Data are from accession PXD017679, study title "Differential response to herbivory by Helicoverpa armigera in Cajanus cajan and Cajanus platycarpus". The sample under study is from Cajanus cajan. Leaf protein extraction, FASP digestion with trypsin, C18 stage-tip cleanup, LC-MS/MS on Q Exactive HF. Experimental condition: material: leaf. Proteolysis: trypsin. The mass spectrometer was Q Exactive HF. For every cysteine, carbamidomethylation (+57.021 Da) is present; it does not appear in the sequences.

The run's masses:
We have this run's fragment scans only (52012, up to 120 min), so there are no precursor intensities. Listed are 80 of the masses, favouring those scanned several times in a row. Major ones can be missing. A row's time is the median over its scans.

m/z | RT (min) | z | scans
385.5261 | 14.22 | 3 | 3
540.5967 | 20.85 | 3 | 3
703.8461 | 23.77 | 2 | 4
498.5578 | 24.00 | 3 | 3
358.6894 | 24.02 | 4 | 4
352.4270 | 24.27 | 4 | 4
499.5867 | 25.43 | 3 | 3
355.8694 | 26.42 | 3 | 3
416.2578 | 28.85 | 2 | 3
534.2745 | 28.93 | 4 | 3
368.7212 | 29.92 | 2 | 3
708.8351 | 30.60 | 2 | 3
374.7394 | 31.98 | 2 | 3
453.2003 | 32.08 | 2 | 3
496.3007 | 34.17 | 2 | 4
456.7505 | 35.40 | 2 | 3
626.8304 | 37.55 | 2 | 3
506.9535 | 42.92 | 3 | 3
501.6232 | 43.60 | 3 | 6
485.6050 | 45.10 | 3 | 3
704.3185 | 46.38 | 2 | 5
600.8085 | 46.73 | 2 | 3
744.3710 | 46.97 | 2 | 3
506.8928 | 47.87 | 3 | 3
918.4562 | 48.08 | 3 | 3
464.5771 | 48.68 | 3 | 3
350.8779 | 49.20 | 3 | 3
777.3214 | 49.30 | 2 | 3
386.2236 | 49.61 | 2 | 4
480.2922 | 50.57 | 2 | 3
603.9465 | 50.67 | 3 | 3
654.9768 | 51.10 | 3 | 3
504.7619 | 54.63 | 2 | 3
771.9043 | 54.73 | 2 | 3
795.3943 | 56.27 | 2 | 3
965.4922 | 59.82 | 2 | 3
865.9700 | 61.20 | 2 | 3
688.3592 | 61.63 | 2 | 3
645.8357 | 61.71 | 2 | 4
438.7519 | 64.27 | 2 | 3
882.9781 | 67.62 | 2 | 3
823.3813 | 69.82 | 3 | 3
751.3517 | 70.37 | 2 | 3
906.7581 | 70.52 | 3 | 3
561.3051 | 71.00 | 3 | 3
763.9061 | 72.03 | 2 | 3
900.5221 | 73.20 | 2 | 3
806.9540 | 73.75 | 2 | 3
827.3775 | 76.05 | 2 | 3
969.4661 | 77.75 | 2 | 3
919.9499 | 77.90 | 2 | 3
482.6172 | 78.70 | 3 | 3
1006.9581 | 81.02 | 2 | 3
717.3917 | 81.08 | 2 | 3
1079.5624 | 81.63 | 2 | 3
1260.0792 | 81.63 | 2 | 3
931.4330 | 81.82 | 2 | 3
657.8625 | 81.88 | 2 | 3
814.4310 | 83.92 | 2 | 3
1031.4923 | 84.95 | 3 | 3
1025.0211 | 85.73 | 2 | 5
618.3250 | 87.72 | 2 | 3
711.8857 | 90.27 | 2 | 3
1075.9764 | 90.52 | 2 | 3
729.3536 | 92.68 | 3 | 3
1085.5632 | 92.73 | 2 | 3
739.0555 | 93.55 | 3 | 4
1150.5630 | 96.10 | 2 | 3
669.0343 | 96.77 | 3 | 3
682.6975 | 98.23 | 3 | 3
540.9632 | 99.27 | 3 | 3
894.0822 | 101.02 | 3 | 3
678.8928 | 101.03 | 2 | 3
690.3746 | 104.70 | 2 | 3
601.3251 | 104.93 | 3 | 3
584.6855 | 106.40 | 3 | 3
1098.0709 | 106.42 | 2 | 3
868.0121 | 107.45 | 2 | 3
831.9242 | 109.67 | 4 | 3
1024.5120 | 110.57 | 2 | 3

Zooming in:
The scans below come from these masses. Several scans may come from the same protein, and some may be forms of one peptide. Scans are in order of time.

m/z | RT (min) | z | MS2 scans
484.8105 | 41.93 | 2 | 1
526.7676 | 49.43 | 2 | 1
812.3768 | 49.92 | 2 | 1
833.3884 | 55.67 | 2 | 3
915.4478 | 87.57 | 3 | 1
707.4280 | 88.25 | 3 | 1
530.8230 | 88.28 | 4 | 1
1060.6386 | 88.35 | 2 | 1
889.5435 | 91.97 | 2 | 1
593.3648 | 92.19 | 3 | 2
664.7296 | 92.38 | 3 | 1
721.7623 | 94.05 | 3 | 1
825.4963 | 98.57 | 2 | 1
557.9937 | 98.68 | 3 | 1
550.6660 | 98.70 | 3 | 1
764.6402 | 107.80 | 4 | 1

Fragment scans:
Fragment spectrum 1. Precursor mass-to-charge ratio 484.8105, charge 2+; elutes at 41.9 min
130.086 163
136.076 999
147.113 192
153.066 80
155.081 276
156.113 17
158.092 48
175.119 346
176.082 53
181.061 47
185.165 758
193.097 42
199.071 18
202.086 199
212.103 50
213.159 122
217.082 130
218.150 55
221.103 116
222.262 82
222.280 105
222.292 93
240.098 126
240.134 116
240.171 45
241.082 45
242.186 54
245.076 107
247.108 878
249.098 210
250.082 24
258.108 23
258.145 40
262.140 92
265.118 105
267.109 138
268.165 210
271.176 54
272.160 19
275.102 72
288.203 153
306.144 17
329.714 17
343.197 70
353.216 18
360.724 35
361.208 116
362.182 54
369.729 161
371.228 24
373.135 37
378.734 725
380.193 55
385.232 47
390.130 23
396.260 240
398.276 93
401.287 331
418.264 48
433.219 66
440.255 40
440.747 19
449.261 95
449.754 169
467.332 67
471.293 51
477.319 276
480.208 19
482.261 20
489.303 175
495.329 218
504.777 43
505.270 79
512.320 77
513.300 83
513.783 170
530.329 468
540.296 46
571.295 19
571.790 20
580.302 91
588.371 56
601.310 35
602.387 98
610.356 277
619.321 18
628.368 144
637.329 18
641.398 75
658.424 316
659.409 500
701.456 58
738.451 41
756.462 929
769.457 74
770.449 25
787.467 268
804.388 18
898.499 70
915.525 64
Peaks accounted for: y1 147.11, y2 262.14, y3 361.21, y4 489.30, y5 602.39, y6 659.41, y7 756.46, y7^2 378.73, b2 213.16, y1-NH3 130.09, y3-H2O 343.20, y4-H2O 471.29, y6-H2O 641.40, y7-H2O 738.45, y7-H2O^2 369.73, a2 185.17, internal PGI 268.17, internal PGIK 396.26, internal GIKV 398.28, internal PGIKV 495.33, internal PGIKVD 610.36
Match: IVPGIKVDK (99%)
Source protein: Fructose-bisphosphate aldolase (KK1_021898, A0A151TMM9)

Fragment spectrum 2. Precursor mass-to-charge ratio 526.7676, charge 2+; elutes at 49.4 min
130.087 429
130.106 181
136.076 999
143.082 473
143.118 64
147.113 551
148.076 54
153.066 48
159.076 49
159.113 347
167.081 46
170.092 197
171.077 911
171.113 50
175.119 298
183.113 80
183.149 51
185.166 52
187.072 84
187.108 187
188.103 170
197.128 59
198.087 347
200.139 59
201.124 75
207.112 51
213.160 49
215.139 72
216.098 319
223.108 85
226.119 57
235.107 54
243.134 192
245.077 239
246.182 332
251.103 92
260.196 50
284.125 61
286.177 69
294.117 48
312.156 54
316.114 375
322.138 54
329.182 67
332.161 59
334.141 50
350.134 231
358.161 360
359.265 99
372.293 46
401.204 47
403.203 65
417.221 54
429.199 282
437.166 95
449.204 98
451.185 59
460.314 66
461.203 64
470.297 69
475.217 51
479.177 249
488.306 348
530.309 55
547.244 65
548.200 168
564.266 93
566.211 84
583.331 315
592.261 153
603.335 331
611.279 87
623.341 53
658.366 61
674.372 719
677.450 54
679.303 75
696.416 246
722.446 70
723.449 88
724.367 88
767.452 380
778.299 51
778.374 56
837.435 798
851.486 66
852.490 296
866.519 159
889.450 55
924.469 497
Peaks accounted for: y1 147.11, y2 246.18, y3 359.27, y4 488.31, y5 603.34, y6 674.37, y7 837.44, y8 924.47, b3 216.10, y1-NH3 130.09, y4-H2O 470.30, b3-H2O 198.09, a3 188.10, internal ADE 316.11, internal SYA 322.14, internal YAD 350.13, internal DEL 358.16, internal ADEL 429.20, internal SYAD 437.17, internal YADE 479.18, imm(Y) 136.08
Match: AGSYADELVK (99%)
Source protein: Fructose-bisphosphate aldolase (KK1_021898, A0A151TMM9)
Looks chimeric with: AKEYVSLLK (2+), giving b2 200.14, y2 260.20, b3 329.18, y4 460.31, y6 722.45, y7 851.49

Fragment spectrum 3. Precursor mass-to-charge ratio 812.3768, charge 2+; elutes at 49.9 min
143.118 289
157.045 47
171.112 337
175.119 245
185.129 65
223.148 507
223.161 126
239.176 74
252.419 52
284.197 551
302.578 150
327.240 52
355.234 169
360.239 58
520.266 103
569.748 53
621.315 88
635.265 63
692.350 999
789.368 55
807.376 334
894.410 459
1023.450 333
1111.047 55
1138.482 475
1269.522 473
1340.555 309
Peaks accounted for: y1 175.12, y3 360.24, y4 520.27, y5 621.32, y6 692.35, y7 807.38, y8 894.41, y9 1023.45, y10 1138.48, y10^2 569.75, y11 1269.52, y11^2 635.27, y12 1340.56, b2 171.11, b3 284.20, b4 355.23, y7-H2O 789.37, a2 143.12, a4 327.24, internal LA 185.13
Match: GILAMDESN[+0.9840]ATCGKR (99%)
Source protein: Fructose-bisphosphate aldolase (KK1_021898, A0A151TMM9)

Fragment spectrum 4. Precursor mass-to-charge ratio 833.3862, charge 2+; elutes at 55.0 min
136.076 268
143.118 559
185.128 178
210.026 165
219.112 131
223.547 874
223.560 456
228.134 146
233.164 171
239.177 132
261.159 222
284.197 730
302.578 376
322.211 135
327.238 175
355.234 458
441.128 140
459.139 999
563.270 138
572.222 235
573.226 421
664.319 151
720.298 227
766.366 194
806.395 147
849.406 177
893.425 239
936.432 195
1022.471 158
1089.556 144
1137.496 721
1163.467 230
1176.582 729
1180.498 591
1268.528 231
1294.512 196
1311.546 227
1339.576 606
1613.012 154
Compared with scan 3, this peptide measures about 42.02 Da heavier. The peaks in common include that scan's b3 and b4. Moved by the same mass: scan 3's y7 to 849.41, y8 to 936.43, y10 to 1180.50, y11 to 1311.55.
Peaks accounted for: y4 563.27, y5 664.32, y7 849.41, y8 936.43, y10 1180.50, y11 1311.55, b3 284.20, b4 355.23, y10-NH3 1163.47, y11-NH3 1294.51, a2 143.12, a4 327.24
Match: GILAMDESNATCGK[+43.0058]R (90%)
Source protein: Fructose-bisphosphate aldolase (KK1_021898, A0A151TMM9)

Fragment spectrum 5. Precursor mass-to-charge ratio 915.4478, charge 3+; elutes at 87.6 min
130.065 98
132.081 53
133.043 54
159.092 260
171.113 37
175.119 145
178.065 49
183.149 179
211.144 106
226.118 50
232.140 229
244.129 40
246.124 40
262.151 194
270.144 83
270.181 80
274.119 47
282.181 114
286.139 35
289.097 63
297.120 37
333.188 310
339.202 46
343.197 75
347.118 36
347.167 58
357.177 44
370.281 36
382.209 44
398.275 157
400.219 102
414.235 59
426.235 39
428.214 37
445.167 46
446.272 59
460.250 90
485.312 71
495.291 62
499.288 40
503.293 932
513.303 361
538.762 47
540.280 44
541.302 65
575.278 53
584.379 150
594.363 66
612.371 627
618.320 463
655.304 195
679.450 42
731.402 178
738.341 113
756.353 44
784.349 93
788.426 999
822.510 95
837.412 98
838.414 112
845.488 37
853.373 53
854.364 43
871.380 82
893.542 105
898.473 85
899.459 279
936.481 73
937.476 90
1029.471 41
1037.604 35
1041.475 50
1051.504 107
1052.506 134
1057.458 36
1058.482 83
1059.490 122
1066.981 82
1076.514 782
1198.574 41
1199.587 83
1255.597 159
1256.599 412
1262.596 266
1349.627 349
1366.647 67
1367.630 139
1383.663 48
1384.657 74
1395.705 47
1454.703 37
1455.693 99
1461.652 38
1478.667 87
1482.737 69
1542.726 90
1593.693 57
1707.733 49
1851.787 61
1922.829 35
Peaks accounted for: y1 175.12, y2 262.15, y3 333.19, y4 446.27, y5 503.29, y6 618.32, y7 731.40, y8 788.43, y10 1076.51, y10^2 538.76, y11 1262.60, y12 1349.63, y13 1478.67, y14 1593.69, y15 1707.73, y15^2 854.36, y17 1851.79, y18 1922.83, y20^2 1066.98, b3 343.20, b4 400.22, b5 513.30, b6 612.37, b8 822.51, b9 893.54, b11 1037.60, b14 1395.71, b15 1482.74, y9-H2O 898.47, y9-NH3 899.46, y10-NH3 1059.49, y13-NH3 1461.65, y20-NH3^2 1058.48, b4-H2O 382.21, b5-H2O 495.29, b6-H2O 594.36, a5 485.31, a6 584.38, internal GL 171.11, internal PL-CO 183.15, internal PL 211.14, internal DK 244.13, internal SW-CO 246.12, internal GLV 270.18, internal SW 274.12, internal PLA 282.18, internal GLD 286.14, internal CQ 289.10, internal PLAG 339.20, internal WC 347.12, internal DGLA 357.18, internal KGLV 398.28, internal DKGL 414.24, internal PLAGS 426.24, internal PLAGSN 540.28, imm(C(cam)) 133.04, imm(W) 159.09
Match: VDKGLVPLAGSNDESWCQGLDGLASR (99%)
Source protein: Fructose-bisphosphate aldolase (KK1_021898, A0A151TMM9)

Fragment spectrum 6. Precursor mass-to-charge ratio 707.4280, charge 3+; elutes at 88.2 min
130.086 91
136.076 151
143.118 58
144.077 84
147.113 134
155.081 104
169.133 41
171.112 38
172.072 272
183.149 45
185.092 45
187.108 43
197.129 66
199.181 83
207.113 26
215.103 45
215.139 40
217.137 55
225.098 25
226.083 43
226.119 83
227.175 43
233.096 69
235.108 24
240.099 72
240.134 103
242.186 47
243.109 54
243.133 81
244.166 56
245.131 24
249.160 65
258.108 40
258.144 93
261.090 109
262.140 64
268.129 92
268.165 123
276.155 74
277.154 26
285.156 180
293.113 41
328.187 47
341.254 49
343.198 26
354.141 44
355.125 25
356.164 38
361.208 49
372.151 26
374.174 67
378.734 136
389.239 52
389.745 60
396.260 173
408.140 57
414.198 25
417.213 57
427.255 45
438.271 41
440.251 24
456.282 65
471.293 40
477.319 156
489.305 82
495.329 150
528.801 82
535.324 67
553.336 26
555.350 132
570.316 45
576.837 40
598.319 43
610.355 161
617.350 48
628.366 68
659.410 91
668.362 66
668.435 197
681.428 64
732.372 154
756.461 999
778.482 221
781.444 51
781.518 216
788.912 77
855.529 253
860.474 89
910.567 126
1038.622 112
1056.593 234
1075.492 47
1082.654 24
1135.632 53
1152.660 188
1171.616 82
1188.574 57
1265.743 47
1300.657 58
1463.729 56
Compared with scan 1, the neutral mass is about 1151.66 Da heavier. Shared peaks include that scan's y1, y2, y3, y4, y6, y7 and y7^2.
Peaks accounted for: y1 147.11, y2 262.14, y3 361.21, y4 489.31, y6 659.41, y7 756.46, y7^2 378.73, y8 855.53, y10 1082.65, b2 242.19, b3 341.25, b4 456.28, b5 555.35, b6 668.44, b7 781.52, b8 910.57, b9 1038.62, b10 1152.66, b10^2 576.84, b11 1265.74, y1-NH3 130.09, y3-H2O 343.20, y4-H2O 471.29, b4-H2O 438.27, b10-NH3 1135.63, internal PGI 268.17, internal IVD 328.19, internal EQN-H2O 354.14, internal EQN 372.15, internal PGIK 396.26, internal IVDV 427.26, internal PGIKV 495.33, internal PGIKVD 610.36
Match: KIVDVLLEQNIVPGIKVDK (99%)
Source protein: Fructose-bisphosphate aldolase (KK1_021898, A0A151TMM9)

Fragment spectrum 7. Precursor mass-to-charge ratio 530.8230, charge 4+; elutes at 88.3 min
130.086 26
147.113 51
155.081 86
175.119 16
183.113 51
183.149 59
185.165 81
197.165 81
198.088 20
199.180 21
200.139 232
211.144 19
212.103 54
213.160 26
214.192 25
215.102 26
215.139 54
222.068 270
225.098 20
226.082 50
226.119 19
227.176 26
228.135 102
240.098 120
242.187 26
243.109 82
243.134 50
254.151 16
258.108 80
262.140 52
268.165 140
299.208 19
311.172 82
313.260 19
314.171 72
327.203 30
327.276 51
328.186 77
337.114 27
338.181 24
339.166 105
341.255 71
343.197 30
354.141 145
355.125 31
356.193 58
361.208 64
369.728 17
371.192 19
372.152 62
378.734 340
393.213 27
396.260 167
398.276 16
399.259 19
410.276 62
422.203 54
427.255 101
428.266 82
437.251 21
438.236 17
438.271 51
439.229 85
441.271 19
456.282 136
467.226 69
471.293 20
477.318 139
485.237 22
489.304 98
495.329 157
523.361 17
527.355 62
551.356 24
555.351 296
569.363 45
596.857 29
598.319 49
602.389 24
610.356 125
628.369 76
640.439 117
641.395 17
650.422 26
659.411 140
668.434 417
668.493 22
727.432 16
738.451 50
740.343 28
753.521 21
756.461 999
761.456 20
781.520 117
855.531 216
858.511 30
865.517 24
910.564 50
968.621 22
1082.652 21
The same neutral mass as scan 6, at another charge and at about the same time. Shared peaks include scan 6's y2, y3, y4, y6, y7, y7^2, y8 and y10.
Peaks accounted for: y1 147.11, y2 262.14, y3 361.21, y4 489.30, y5 602.39, y6 659.41, y7 756.46, y7^2 378.73, y8 855.53, y8^2 428.27, y9 968.62, y10 1082.65, b2 242.19, b3 341.26, b4 456.28, b5 555.35, b6 668.43, b7 781.52, b8 910.56, y1-NH3 130.09, y3-H2O 343.20, y4-H2O 471.29, y6-H2O 641.40, y7-H2O 738.45, y7-H2O^2 369.73, y11-H2O^2 596.86, b4-H2O 438.27, b6-H2O 650.42, a2 214.19, a3 313.26, a5 527.36, a6 640.44, a7 753.52, internal PG 155.08, internal IV-CO 185.17, internal LL-CO 199.18, internal NI-CO 200.14, internal IV 213.16, internal VD 215.10, internal LE-CO 215.14, internal LL 227.18, internal NI 228.14, internal EQ-H2O 240.10, internal QN 243.11, internal LE 243.13, internal VPG 254.15, internal EQ 258.11, internal PGI 268.17, internal GIK 299.21, internal VDV 314.17, internal NIV 327.20, internal IVD 328.19, internal EQN-H2O 354.14, internal QNI 356.19, internal LEQ 371.19, internal EQN 372.15, internal PGIK 396.26, internal GIKV 398.28, internal IVDV 427.26, internal DVLL 441.27, internal LEQN 485.24, internal PGIKV 495.33, internal PGIKVD 610.36
Match: KIVDVLLEQNIVPGIKVDK (99%)
Source protein: Fructose-bisphosphate aldolase (KK1_021898, A0A151TMM9)

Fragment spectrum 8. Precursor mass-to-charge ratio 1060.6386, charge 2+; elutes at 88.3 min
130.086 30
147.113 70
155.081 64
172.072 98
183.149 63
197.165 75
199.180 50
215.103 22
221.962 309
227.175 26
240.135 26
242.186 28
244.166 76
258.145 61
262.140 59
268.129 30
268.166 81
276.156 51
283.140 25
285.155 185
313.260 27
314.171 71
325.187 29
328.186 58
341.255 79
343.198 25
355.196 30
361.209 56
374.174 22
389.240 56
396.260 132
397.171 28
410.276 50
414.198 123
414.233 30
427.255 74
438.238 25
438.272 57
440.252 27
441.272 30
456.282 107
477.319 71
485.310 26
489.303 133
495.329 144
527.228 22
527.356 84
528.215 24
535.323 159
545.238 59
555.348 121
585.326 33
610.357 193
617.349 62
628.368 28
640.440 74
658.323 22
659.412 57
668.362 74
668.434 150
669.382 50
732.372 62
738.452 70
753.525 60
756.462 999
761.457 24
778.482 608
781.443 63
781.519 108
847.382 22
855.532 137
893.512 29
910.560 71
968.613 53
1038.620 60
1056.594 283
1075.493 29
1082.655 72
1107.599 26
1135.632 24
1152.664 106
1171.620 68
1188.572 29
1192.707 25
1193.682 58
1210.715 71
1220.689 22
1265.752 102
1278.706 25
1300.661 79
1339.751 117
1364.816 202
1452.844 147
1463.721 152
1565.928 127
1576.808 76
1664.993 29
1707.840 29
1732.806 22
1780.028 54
Same neutral mass as scan 7, at another charge and at about the same time. Recurring here: that scan's y2, y3, y4, y6, y7, y8, y9 and y10.
Peaks accounted for: y1 147.11, y2 262.14, y3 361.21, y4 489.30, y6 659.41, y7 756.46, y8 855.53, y9 968.61, y10 1082.66, y11 1210.72, y12 1339.75, y13 1452.84, y14 1565.93, y15 1664.99, y16 1780.03, b2 242.19, b3 341.26, b4 456.28, b5 555.35, b6 668.43, b7 781.52, b8 910.56, b9 1038.62, b10 1152.66, b11 1265.75, b12 1364.82, y1-NH3 130.09, y3-H2O 343.20, y7-H2O 738.45, y11-H2O 1192.71, y11-NH3 1193.68, b4-H2O 438.27, b10-NH3 1135.63, a3 313.26, a5 527.36, a6 640.44, a7 753.53, internal PG 155.08, internal LL-CO 199.18, internal VD 215.10, internal LL 227.18, internal PGI 268.17, internal VDV 314.17, internal IVD 328.19, internal PGIK 396.26, internal IVDV 427.26, internal DVLL 441.27, internal PGIKV 495.33, internal PGIKVD 610.36
Match: KIVDVLLEQNIVPGIKVDK (99%)
Source protein: Fructose-bisphosphate aldolase (KK1_021898, A0A151TMM9)

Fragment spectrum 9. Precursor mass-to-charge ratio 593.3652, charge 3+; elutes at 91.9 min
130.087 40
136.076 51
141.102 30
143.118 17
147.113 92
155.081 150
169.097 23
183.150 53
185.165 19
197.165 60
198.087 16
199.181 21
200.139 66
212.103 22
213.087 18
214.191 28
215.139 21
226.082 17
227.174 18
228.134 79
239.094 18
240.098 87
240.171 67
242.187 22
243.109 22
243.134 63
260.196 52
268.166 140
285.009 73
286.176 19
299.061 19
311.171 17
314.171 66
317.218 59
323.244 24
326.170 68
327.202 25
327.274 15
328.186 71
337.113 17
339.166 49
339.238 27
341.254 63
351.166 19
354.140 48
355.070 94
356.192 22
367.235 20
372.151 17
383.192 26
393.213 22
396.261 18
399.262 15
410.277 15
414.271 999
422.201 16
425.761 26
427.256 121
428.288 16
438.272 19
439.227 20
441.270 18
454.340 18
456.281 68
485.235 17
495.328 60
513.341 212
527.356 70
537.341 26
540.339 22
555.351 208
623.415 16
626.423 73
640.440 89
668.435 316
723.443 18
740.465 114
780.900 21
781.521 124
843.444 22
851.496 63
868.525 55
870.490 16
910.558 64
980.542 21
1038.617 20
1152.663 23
Relative to scan 6, this peptide measures about 342.19 Da lighter. The peaks in common include that scan's b4, b5, b6, b7, b8, b9, b10 and y1. Moved by the same mass: scan 6's y6 to 317.22 (y3 here), y7 to 414.27 (y4 here), y8 to 513.34 (y5 here), y10 to 740.47 (y7 here).
Peaks accounted for: y1 147.11, y2 260.20, y3 317.22, y4 414.27, y5 513.34, y6 626.42, y7 740.47, y8 868.53, b2 242.19, b3 341.25, b4 456.28, b5 555.35, b6 668.44, b7 781.52, b8 910.56, b9 1038.62, b10 1152.66, y1-NH3 130.09, y4-H2O 396.26, y7-NH3 723.44, y8-NH3 851.50, y9-NH3 980.54, b3-H2O 323.24, b4-H2O 438.27, b5-H2O 537.34, a2 214.19, a4 428.29, a5 527.36, a6 640.44, internal PG 155.08, internal LL-CO 199.18, internal NI-CO 200.14, internal LE-CO 215.14, internal LL 227.17, internal NI 228.13, internal QN 243.11, internal LE 243.13, internal PGI 268.17, internal VDV 314.17, internal NIV 327.20, internal IVD 328.19, internal EQN-H2O 354.14, internal QNI 356.19, internal IVPG 367.24, internal EQN 372.15, internal IVDV 427.26, internal DVLL 441.27, internal LEQN 485.24
Match: KIVDVLLEQNIVPGIK (99%)
Source protein: Fructose-bisphosphate aldolase (KK1_021898, A0A151TMM9)

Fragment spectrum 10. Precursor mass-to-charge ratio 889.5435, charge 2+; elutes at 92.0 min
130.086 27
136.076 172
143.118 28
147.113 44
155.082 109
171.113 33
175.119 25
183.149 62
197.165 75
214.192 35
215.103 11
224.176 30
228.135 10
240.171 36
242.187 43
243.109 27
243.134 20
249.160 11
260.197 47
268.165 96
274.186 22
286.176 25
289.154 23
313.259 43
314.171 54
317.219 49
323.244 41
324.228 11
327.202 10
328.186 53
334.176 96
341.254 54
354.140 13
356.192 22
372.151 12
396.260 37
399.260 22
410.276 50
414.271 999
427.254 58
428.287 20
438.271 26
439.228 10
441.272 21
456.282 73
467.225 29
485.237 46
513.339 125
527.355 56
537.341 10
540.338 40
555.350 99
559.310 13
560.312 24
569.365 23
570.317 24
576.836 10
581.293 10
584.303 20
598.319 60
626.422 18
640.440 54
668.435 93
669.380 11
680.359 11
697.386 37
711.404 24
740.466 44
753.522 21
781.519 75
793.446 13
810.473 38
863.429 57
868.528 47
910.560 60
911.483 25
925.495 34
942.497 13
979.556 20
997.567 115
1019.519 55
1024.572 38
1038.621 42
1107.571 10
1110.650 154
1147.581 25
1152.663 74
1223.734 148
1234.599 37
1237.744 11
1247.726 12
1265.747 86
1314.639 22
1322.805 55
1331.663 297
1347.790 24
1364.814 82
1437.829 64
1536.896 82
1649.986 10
Same neutral mass as scan 9, at another charge and at about the same time. Shared peaks include scan 9's y1, y2, y3, y4, y5, y6, y7 and y8.
Peaks accounted for: y1 147.11, y2 260.20, y3 317.22, y4 414.27, y5 513.34, y6 626.42, y7 740.47, y8 868.53, y9 997.57, y10 1110.65, y11 1223.73, y12 1322.81, y13 1437.83, y14 1536.90, y15 1649.99, b2 242.19, b3 341.25, b4 456.28, b5 555.35, b6 668.44, b7 781.52, b8 910.56, b9 1038.62, b10 1152.66, b10^2 576.84, b11 1265.75, b12 1364.81, y1-NH3 130.09, y4-H2O 396.26, y9-H2O 979.56, b2-H2O 224.18, b3-H2O 323.24, b3-NH3 324.23, b4-H2O 438.27, b5-H2O 537.34, b11-H2O 1247.73, b12-NH3 1347.79, a2 214.19, a3 313.26, a4 428.29, a5 527.36, a6 640.44, a7 753.52, a11 1237.74, internal GI-CO 143.12, internal PG 155.08, internal GI 171.11, internal VD 215.10, internal NI 228.14, internal QN 243.11, internal LE 243.13, internal PGI 268.17, internal VDV 314.17, internal NIV 327.20, internal IVD 328.19, internal EQN-H2O 354.14, internal QNI 356.19, internal EQN 372.15, internal IVDV 427.25, internal DVLL 441.27, internal LEQN 485.24
Match: KIVDVLLEQNIVPGIK (99%)
Source protein: Fructose-bisphosphate aldolase (KK1_021898, A0A151TMM9)

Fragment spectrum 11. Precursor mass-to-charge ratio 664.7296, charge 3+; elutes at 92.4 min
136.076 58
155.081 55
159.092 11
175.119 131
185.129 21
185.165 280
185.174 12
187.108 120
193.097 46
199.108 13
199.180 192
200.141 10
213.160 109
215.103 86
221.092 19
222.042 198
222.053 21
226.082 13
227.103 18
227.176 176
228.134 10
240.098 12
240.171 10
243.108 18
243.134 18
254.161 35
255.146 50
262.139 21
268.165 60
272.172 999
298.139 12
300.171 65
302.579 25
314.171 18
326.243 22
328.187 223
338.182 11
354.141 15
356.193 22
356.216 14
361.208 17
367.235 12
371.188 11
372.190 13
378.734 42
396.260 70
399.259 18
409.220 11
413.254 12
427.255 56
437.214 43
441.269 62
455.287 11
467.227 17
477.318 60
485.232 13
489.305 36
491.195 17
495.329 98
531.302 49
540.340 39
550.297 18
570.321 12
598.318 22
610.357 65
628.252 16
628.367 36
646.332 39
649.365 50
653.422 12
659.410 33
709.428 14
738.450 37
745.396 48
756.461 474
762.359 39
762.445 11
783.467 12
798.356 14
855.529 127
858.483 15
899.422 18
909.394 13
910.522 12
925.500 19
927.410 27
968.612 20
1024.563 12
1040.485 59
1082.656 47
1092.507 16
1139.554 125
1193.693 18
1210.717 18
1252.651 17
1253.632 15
Relative to scan 6, the neutral mass is about 128.10 Da lighter. Recurring here: scan 6's y2, y3, y4, y6, y7, y7^2, y8 and y10. Shifted by that mass: that scan's b3 to 213.16 (b2 here), b4 to 328.19 (b3 here), b5 to 427.26 (b4 here), b6 to 540.34 (b5 here), b7 to 653.42 (b6 here).
Peaks accounted for: y2 262.14, y3 361.21, y4 489.31, y6 659.41, y7 756.46, y7^2 378.73, y8 855.53, y9 968.61, y10 1082.66, y11 1210.72, y14^2 783.47, b2 213.16, b3 328.19, b4 427.26, b5 540.34, b6 653.42, b8 910.52, b9 1024.56, y7-H2O 738.45, y11-NH3 1193.69, a2 185.17, a4 399.26, internal PGI 268.17, internal VDV 314.17, internal VLL 326.24, internal QNI 356.19, internal LLE 356.22, internal IVPG 367.24, internal PGIK 396.26, internal DVLL 441.27, internal VLLE 455.29, internal LEQN 485.23, internal PGIKV 495.33, internal PGIKVD 610.36
Match: IVDVLLEQNIVPGIKVDK (99%)
Source protein: Fructose-bisphosphate aldolase (KK1_021898, A0A151TMM9)

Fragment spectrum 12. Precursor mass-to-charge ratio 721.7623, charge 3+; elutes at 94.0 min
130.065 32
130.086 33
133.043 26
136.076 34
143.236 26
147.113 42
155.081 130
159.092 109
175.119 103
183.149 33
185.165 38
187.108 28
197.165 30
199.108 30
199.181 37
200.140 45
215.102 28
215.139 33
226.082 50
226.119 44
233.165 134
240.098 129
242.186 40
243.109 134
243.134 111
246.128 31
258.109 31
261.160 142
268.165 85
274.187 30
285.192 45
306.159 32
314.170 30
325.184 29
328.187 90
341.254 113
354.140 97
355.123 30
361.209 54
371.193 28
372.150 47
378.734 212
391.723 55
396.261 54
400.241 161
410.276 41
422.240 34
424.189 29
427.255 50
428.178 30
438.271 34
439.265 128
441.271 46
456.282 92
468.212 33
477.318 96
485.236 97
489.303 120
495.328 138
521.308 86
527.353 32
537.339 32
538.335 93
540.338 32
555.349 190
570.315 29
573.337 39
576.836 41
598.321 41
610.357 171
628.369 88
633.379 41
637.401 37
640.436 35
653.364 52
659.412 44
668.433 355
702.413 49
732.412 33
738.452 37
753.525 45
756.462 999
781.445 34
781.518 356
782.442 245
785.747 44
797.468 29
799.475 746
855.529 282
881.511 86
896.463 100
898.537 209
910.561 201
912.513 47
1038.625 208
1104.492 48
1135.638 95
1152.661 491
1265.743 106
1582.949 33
Peaks accounted for: no ion series assigned
Match: no peptide assigned

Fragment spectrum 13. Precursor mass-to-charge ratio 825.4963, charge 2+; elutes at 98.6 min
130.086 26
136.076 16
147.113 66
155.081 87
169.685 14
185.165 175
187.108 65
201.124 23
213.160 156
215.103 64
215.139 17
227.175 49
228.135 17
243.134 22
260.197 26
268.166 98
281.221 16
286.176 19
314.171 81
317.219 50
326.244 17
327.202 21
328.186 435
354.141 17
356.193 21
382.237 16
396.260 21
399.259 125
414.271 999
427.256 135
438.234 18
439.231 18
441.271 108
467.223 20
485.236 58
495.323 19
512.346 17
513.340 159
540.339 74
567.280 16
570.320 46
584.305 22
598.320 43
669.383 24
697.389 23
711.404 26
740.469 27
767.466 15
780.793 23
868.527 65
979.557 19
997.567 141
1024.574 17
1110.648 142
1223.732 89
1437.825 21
Against scan 10, this peptide measures about 128.09 Da lighter. The peaks in common include scan 10's y4, y5, y7, y8, y9, y10, y11 and y13. Shifted by that mass: that scan's b3 to 213.16 (b2 here), b4 to 328.19 (b3 here), b5 to 427.26 (b4 here), b6 to 540.34 (b5 here), b10 to 1024.57 (b9 here).
Peaks accounted for: y1 147.11, y2 260.20, y3 317.22, y4 414.27, y5 513.34, y7 740.47, y8 868.53, y9 997.57, y10 1110.65, y11 1223.73, y13 1437.83, b2 213.16, b3 328.19, b4 427.26, b5 540.34, b9 1024.57, y1-NH3 130.09, y4-H2O 396.26, y9-H2O 979.56, a2 185.17, a4 399.26, a5 512.35, internal PG 155.08, internal VD-CO 187.11, internal VD 215.10, internal LE-CO 215.14, internal LL 227.18, internal NI 228.14, internal LE 243.13, internal PGI 268.17, internal VDV 314.17, internal VLL 326.24, internal NIV 327.20, internal QNI 356.19, internal DVLL 441.27, internal LEQN 485.24
Match: IVDVLLEQNIVPGIK (99%)
Source protein: Fructose-bisphosphate aldolase (KK1_021898, A0A151TMM9)

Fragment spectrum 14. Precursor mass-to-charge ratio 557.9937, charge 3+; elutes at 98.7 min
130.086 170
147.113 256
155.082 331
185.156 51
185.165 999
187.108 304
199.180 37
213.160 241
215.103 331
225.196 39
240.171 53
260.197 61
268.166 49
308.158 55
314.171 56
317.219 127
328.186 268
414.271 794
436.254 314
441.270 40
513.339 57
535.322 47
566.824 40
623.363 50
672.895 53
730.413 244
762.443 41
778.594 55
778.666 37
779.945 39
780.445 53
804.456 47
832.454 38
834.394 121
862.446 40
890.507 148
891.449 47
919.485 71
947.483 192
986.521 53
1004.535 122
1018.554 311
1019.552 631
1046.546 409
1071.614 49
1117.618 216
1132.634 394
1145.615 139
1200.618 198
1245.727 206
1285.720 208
Compared with scan 13, this peptide measures about 21.98 Da heavier. Recurring here: that scan's b2, b3, y1, y2, y3, y4 and y5. Shifted by that mass: scan 13's b9 to 1046.55, y9 to 1019.55, y10 to 1132.63, y11 to 1245.73.
Peaks accounted for: y1 147.11, y2 260.20, y3 317.22, y4 414.27, y5 513.34, y9 1019.55, y10 1132.63, y10^2 566.82, y11 1245.73, y11^2 623.36, y12^2 672.90, y13^2 730.41, y14^2 779.95, b2 213.16, b3 328.19, b7 804.46, b9 1046.55, y1-NH3 130.09, a2 185.17, a9 1018.55, internal PG 155.08, internal VD-CO 187.11, internal VD 215.10, internal PGI 268.17, internal VDV 314.17, internal DVLL 441.27, y14^2 M+1 780.45
Match: IVDVLLEQNIVPGIK with a sodium ion in place of a proton (+21.982 Da); the site is not settled (90%)
Source protein: Fructose-bisphosphate aldolase (KK1_021898, A0A151TMM9)

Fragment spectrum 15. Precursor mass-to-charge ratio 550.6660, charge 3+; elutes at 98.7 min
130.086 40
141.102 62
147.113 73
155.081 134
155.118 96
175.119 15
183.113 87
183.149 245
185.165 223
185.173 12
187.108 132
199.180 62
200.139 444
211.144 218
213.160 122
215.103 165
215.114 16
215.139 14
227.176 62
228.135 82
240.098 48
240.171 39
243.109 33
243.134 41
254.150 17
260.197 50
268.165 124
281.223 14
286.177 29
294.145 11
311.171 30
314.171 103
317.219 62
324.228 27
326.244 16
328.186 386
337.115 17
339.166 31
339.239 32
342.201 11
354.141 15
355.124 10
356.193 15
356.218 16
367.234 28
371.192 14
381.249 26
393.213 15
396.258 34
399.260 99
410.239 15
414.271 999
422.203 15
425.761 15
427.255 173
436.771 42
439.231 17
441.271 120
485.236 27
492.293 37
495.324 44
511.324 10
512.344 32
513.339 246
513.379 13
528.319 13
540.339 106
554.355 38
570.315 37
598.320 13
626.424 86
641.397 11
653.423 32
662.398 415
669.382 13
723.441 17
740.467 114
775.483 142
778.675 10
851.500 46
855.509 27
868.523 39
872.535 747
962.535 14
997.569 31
Same neutral mass as scan 13, in a different charge state and at about the same time. Recurring here: that scan's y1, y2, y3, y4, y5, y7, y8 and y9.
Peaks accounted for: y1 147.11, y2 260.20, y3 317.22, y4 414.27, y5 513.34, y6 626.42, y7 740.47, y8 868.52, y9 997.57, b2 213.16, b3 328.19, b4 427.26, b5 540.34, b6 653.42, y1-NH3 130.09, y4-H2O 396.26, y7-NH3 723.44, y8-NH3 851.50, a2 185.17, a4 399.26, a5 512.34, internal VPG 254.15, internal PGI 268.17, internal VDV 314.17, internal VLL 326.24, internal QNI 356.19, internal LLE 356.22, internal IVPG 367.23, internal LEQ 371.19, internal DVLL 441.27, internal LEQN 485.24
Match: IVDVLLEQNIVPGIK (99%)
Source protein: Fructose-bisphosphate aldolase (KK1_021898, A0A151TMM9)

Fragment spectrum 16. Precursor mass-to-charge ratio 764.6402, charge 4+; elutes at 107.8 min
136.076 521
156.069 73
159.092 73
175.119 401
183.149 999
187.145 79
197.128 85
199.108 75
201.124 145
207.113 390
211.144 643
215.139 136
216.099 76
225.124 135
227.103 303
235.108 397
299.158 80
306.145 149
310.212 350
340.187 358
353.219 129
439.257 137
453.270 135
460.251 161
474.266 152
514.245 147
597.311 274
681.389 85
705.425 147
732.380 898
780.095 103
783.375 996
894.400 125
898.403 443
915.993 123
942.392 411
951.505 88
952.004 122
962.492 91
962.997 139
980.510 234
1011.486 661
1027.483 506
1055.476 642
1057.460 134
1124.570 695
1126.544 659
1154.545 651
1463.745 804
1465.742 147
Peaks accounted for: y1 175.12, y4 460.25, y5 597.31, y5^2 299.16, y7 783.38, y8 898.40, y9 1011.49, y10 1124.57, y13^2 732.38, y17^2 951.51, b2 235.11, b3 306.15, b9 942.39, b10 1055.48, b11 1154.55, b14 1463.75, a2 207.11, a10 1027.48, a11 1126.54, internal PI-CO 183.15, internal VP 197.13, internal EP-CO 199.11, internal IS 201.12, internal PI 211.14, internal SQ 216.10, internal EP 227.10, internal LVP 310.21, internal PEI 340.19, internal PIVE 439.26, internal PEIL 453.27, imm(Y) 136.08, y17^2 M+1 952.00
Match: YAAISQDNGLVPIVEPEILLDGEHGIDR plus a sodium ion in place of a proton (+21.982 Da), site not determined (90%)
Source protein: a variant or close relative of Fructose-bisphosphate aldolase (KK1_021898, A0A151TMM9)

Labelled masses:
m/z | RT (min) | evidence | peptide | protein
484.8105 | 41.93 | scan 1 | IVPGIKVDK | Fructose-bisphosphate aldolase (A0A151TMM9)
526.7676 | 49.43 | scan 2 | AGSYADELVK | Fructose-bisphosphate aldolase (A0A151TMM9)
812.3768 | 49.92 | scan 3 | GILAMDESN[+0.9840]ATCGKR | Fructose-bisphosphate aldolase (A0A151TMM9)
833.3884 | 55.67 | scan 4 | GILAMDESNATCGK[+43.0058]R | Fructose-bisphosphate aldolase (A0A151TMM9)
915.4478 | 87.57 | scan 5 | VDKGLVPLAGSNDESWCQGLDGLASR | Fructose-bisphosphate aldolase (A0A151TMM9)
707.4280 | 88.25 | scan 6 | KIVDVLLEQNIVPGIKVDK | Fructose-bisphosphate aldolase (A0A151TMM9)
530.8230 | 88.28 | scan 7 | KIVDVLLEQNIVPGIKVDK | Fructose-bisphosphate aldolase (A0A151TMM9)
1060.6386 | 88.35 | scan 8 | KIVDVLLEQNIVPGIKVDK | Fructose-bisphosphate aldolase (A0A151TMM9)
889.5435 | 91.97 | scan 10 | KIVDVLLEQNIVPGIK | Fructose-bisphosphate aldolase (A0A151TMM9)
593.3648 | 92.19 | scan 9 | KIVDVLLEQNIVPGIK | Fructose-bisphosphate aldolase (A0A151TMM9)
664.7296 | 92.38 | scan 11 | IVDVLLEQNIVPGIKVDK | Fructose-bisphosphate aldolase (A0A151TMM9)
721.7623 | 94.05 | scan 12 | unassigned | -
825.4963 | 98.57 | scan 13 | IVDVLLEQNIVPGIK | Fructose-bisphosphate aldolase (A0A151TMM9)
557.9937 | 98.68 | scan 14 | IVDVLLEQNIVPGIK with a sodium ion in place of a proton (+21.982 Da) (unlocalised) | Fructose-bisphosphate aldolase (A0A151TMM9)
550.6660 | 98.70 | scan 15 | IVDVLLEQNIVPGIK | Fructose-bisphosphate aldolase (A0A151TMM9)
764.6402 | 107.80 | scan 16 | YAAISQDNGLVPIVEPEILLDGEHGIDR, carrying a sodium ion in place of a proton (+21.982 Da) at an undetermined site | a variant or close relative of Fructose-bisphosphate aldolase (A0A151TMM9)

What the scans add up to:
- Scans 1, 2, 3, 4, 5, 6, 7, 8, 9, 10, 11, 13, 14, 15 and 16: 9 peptides of Fructose-bisphosphate aldolase (KK1_021898, A0A151TMM9) or of its close relatives.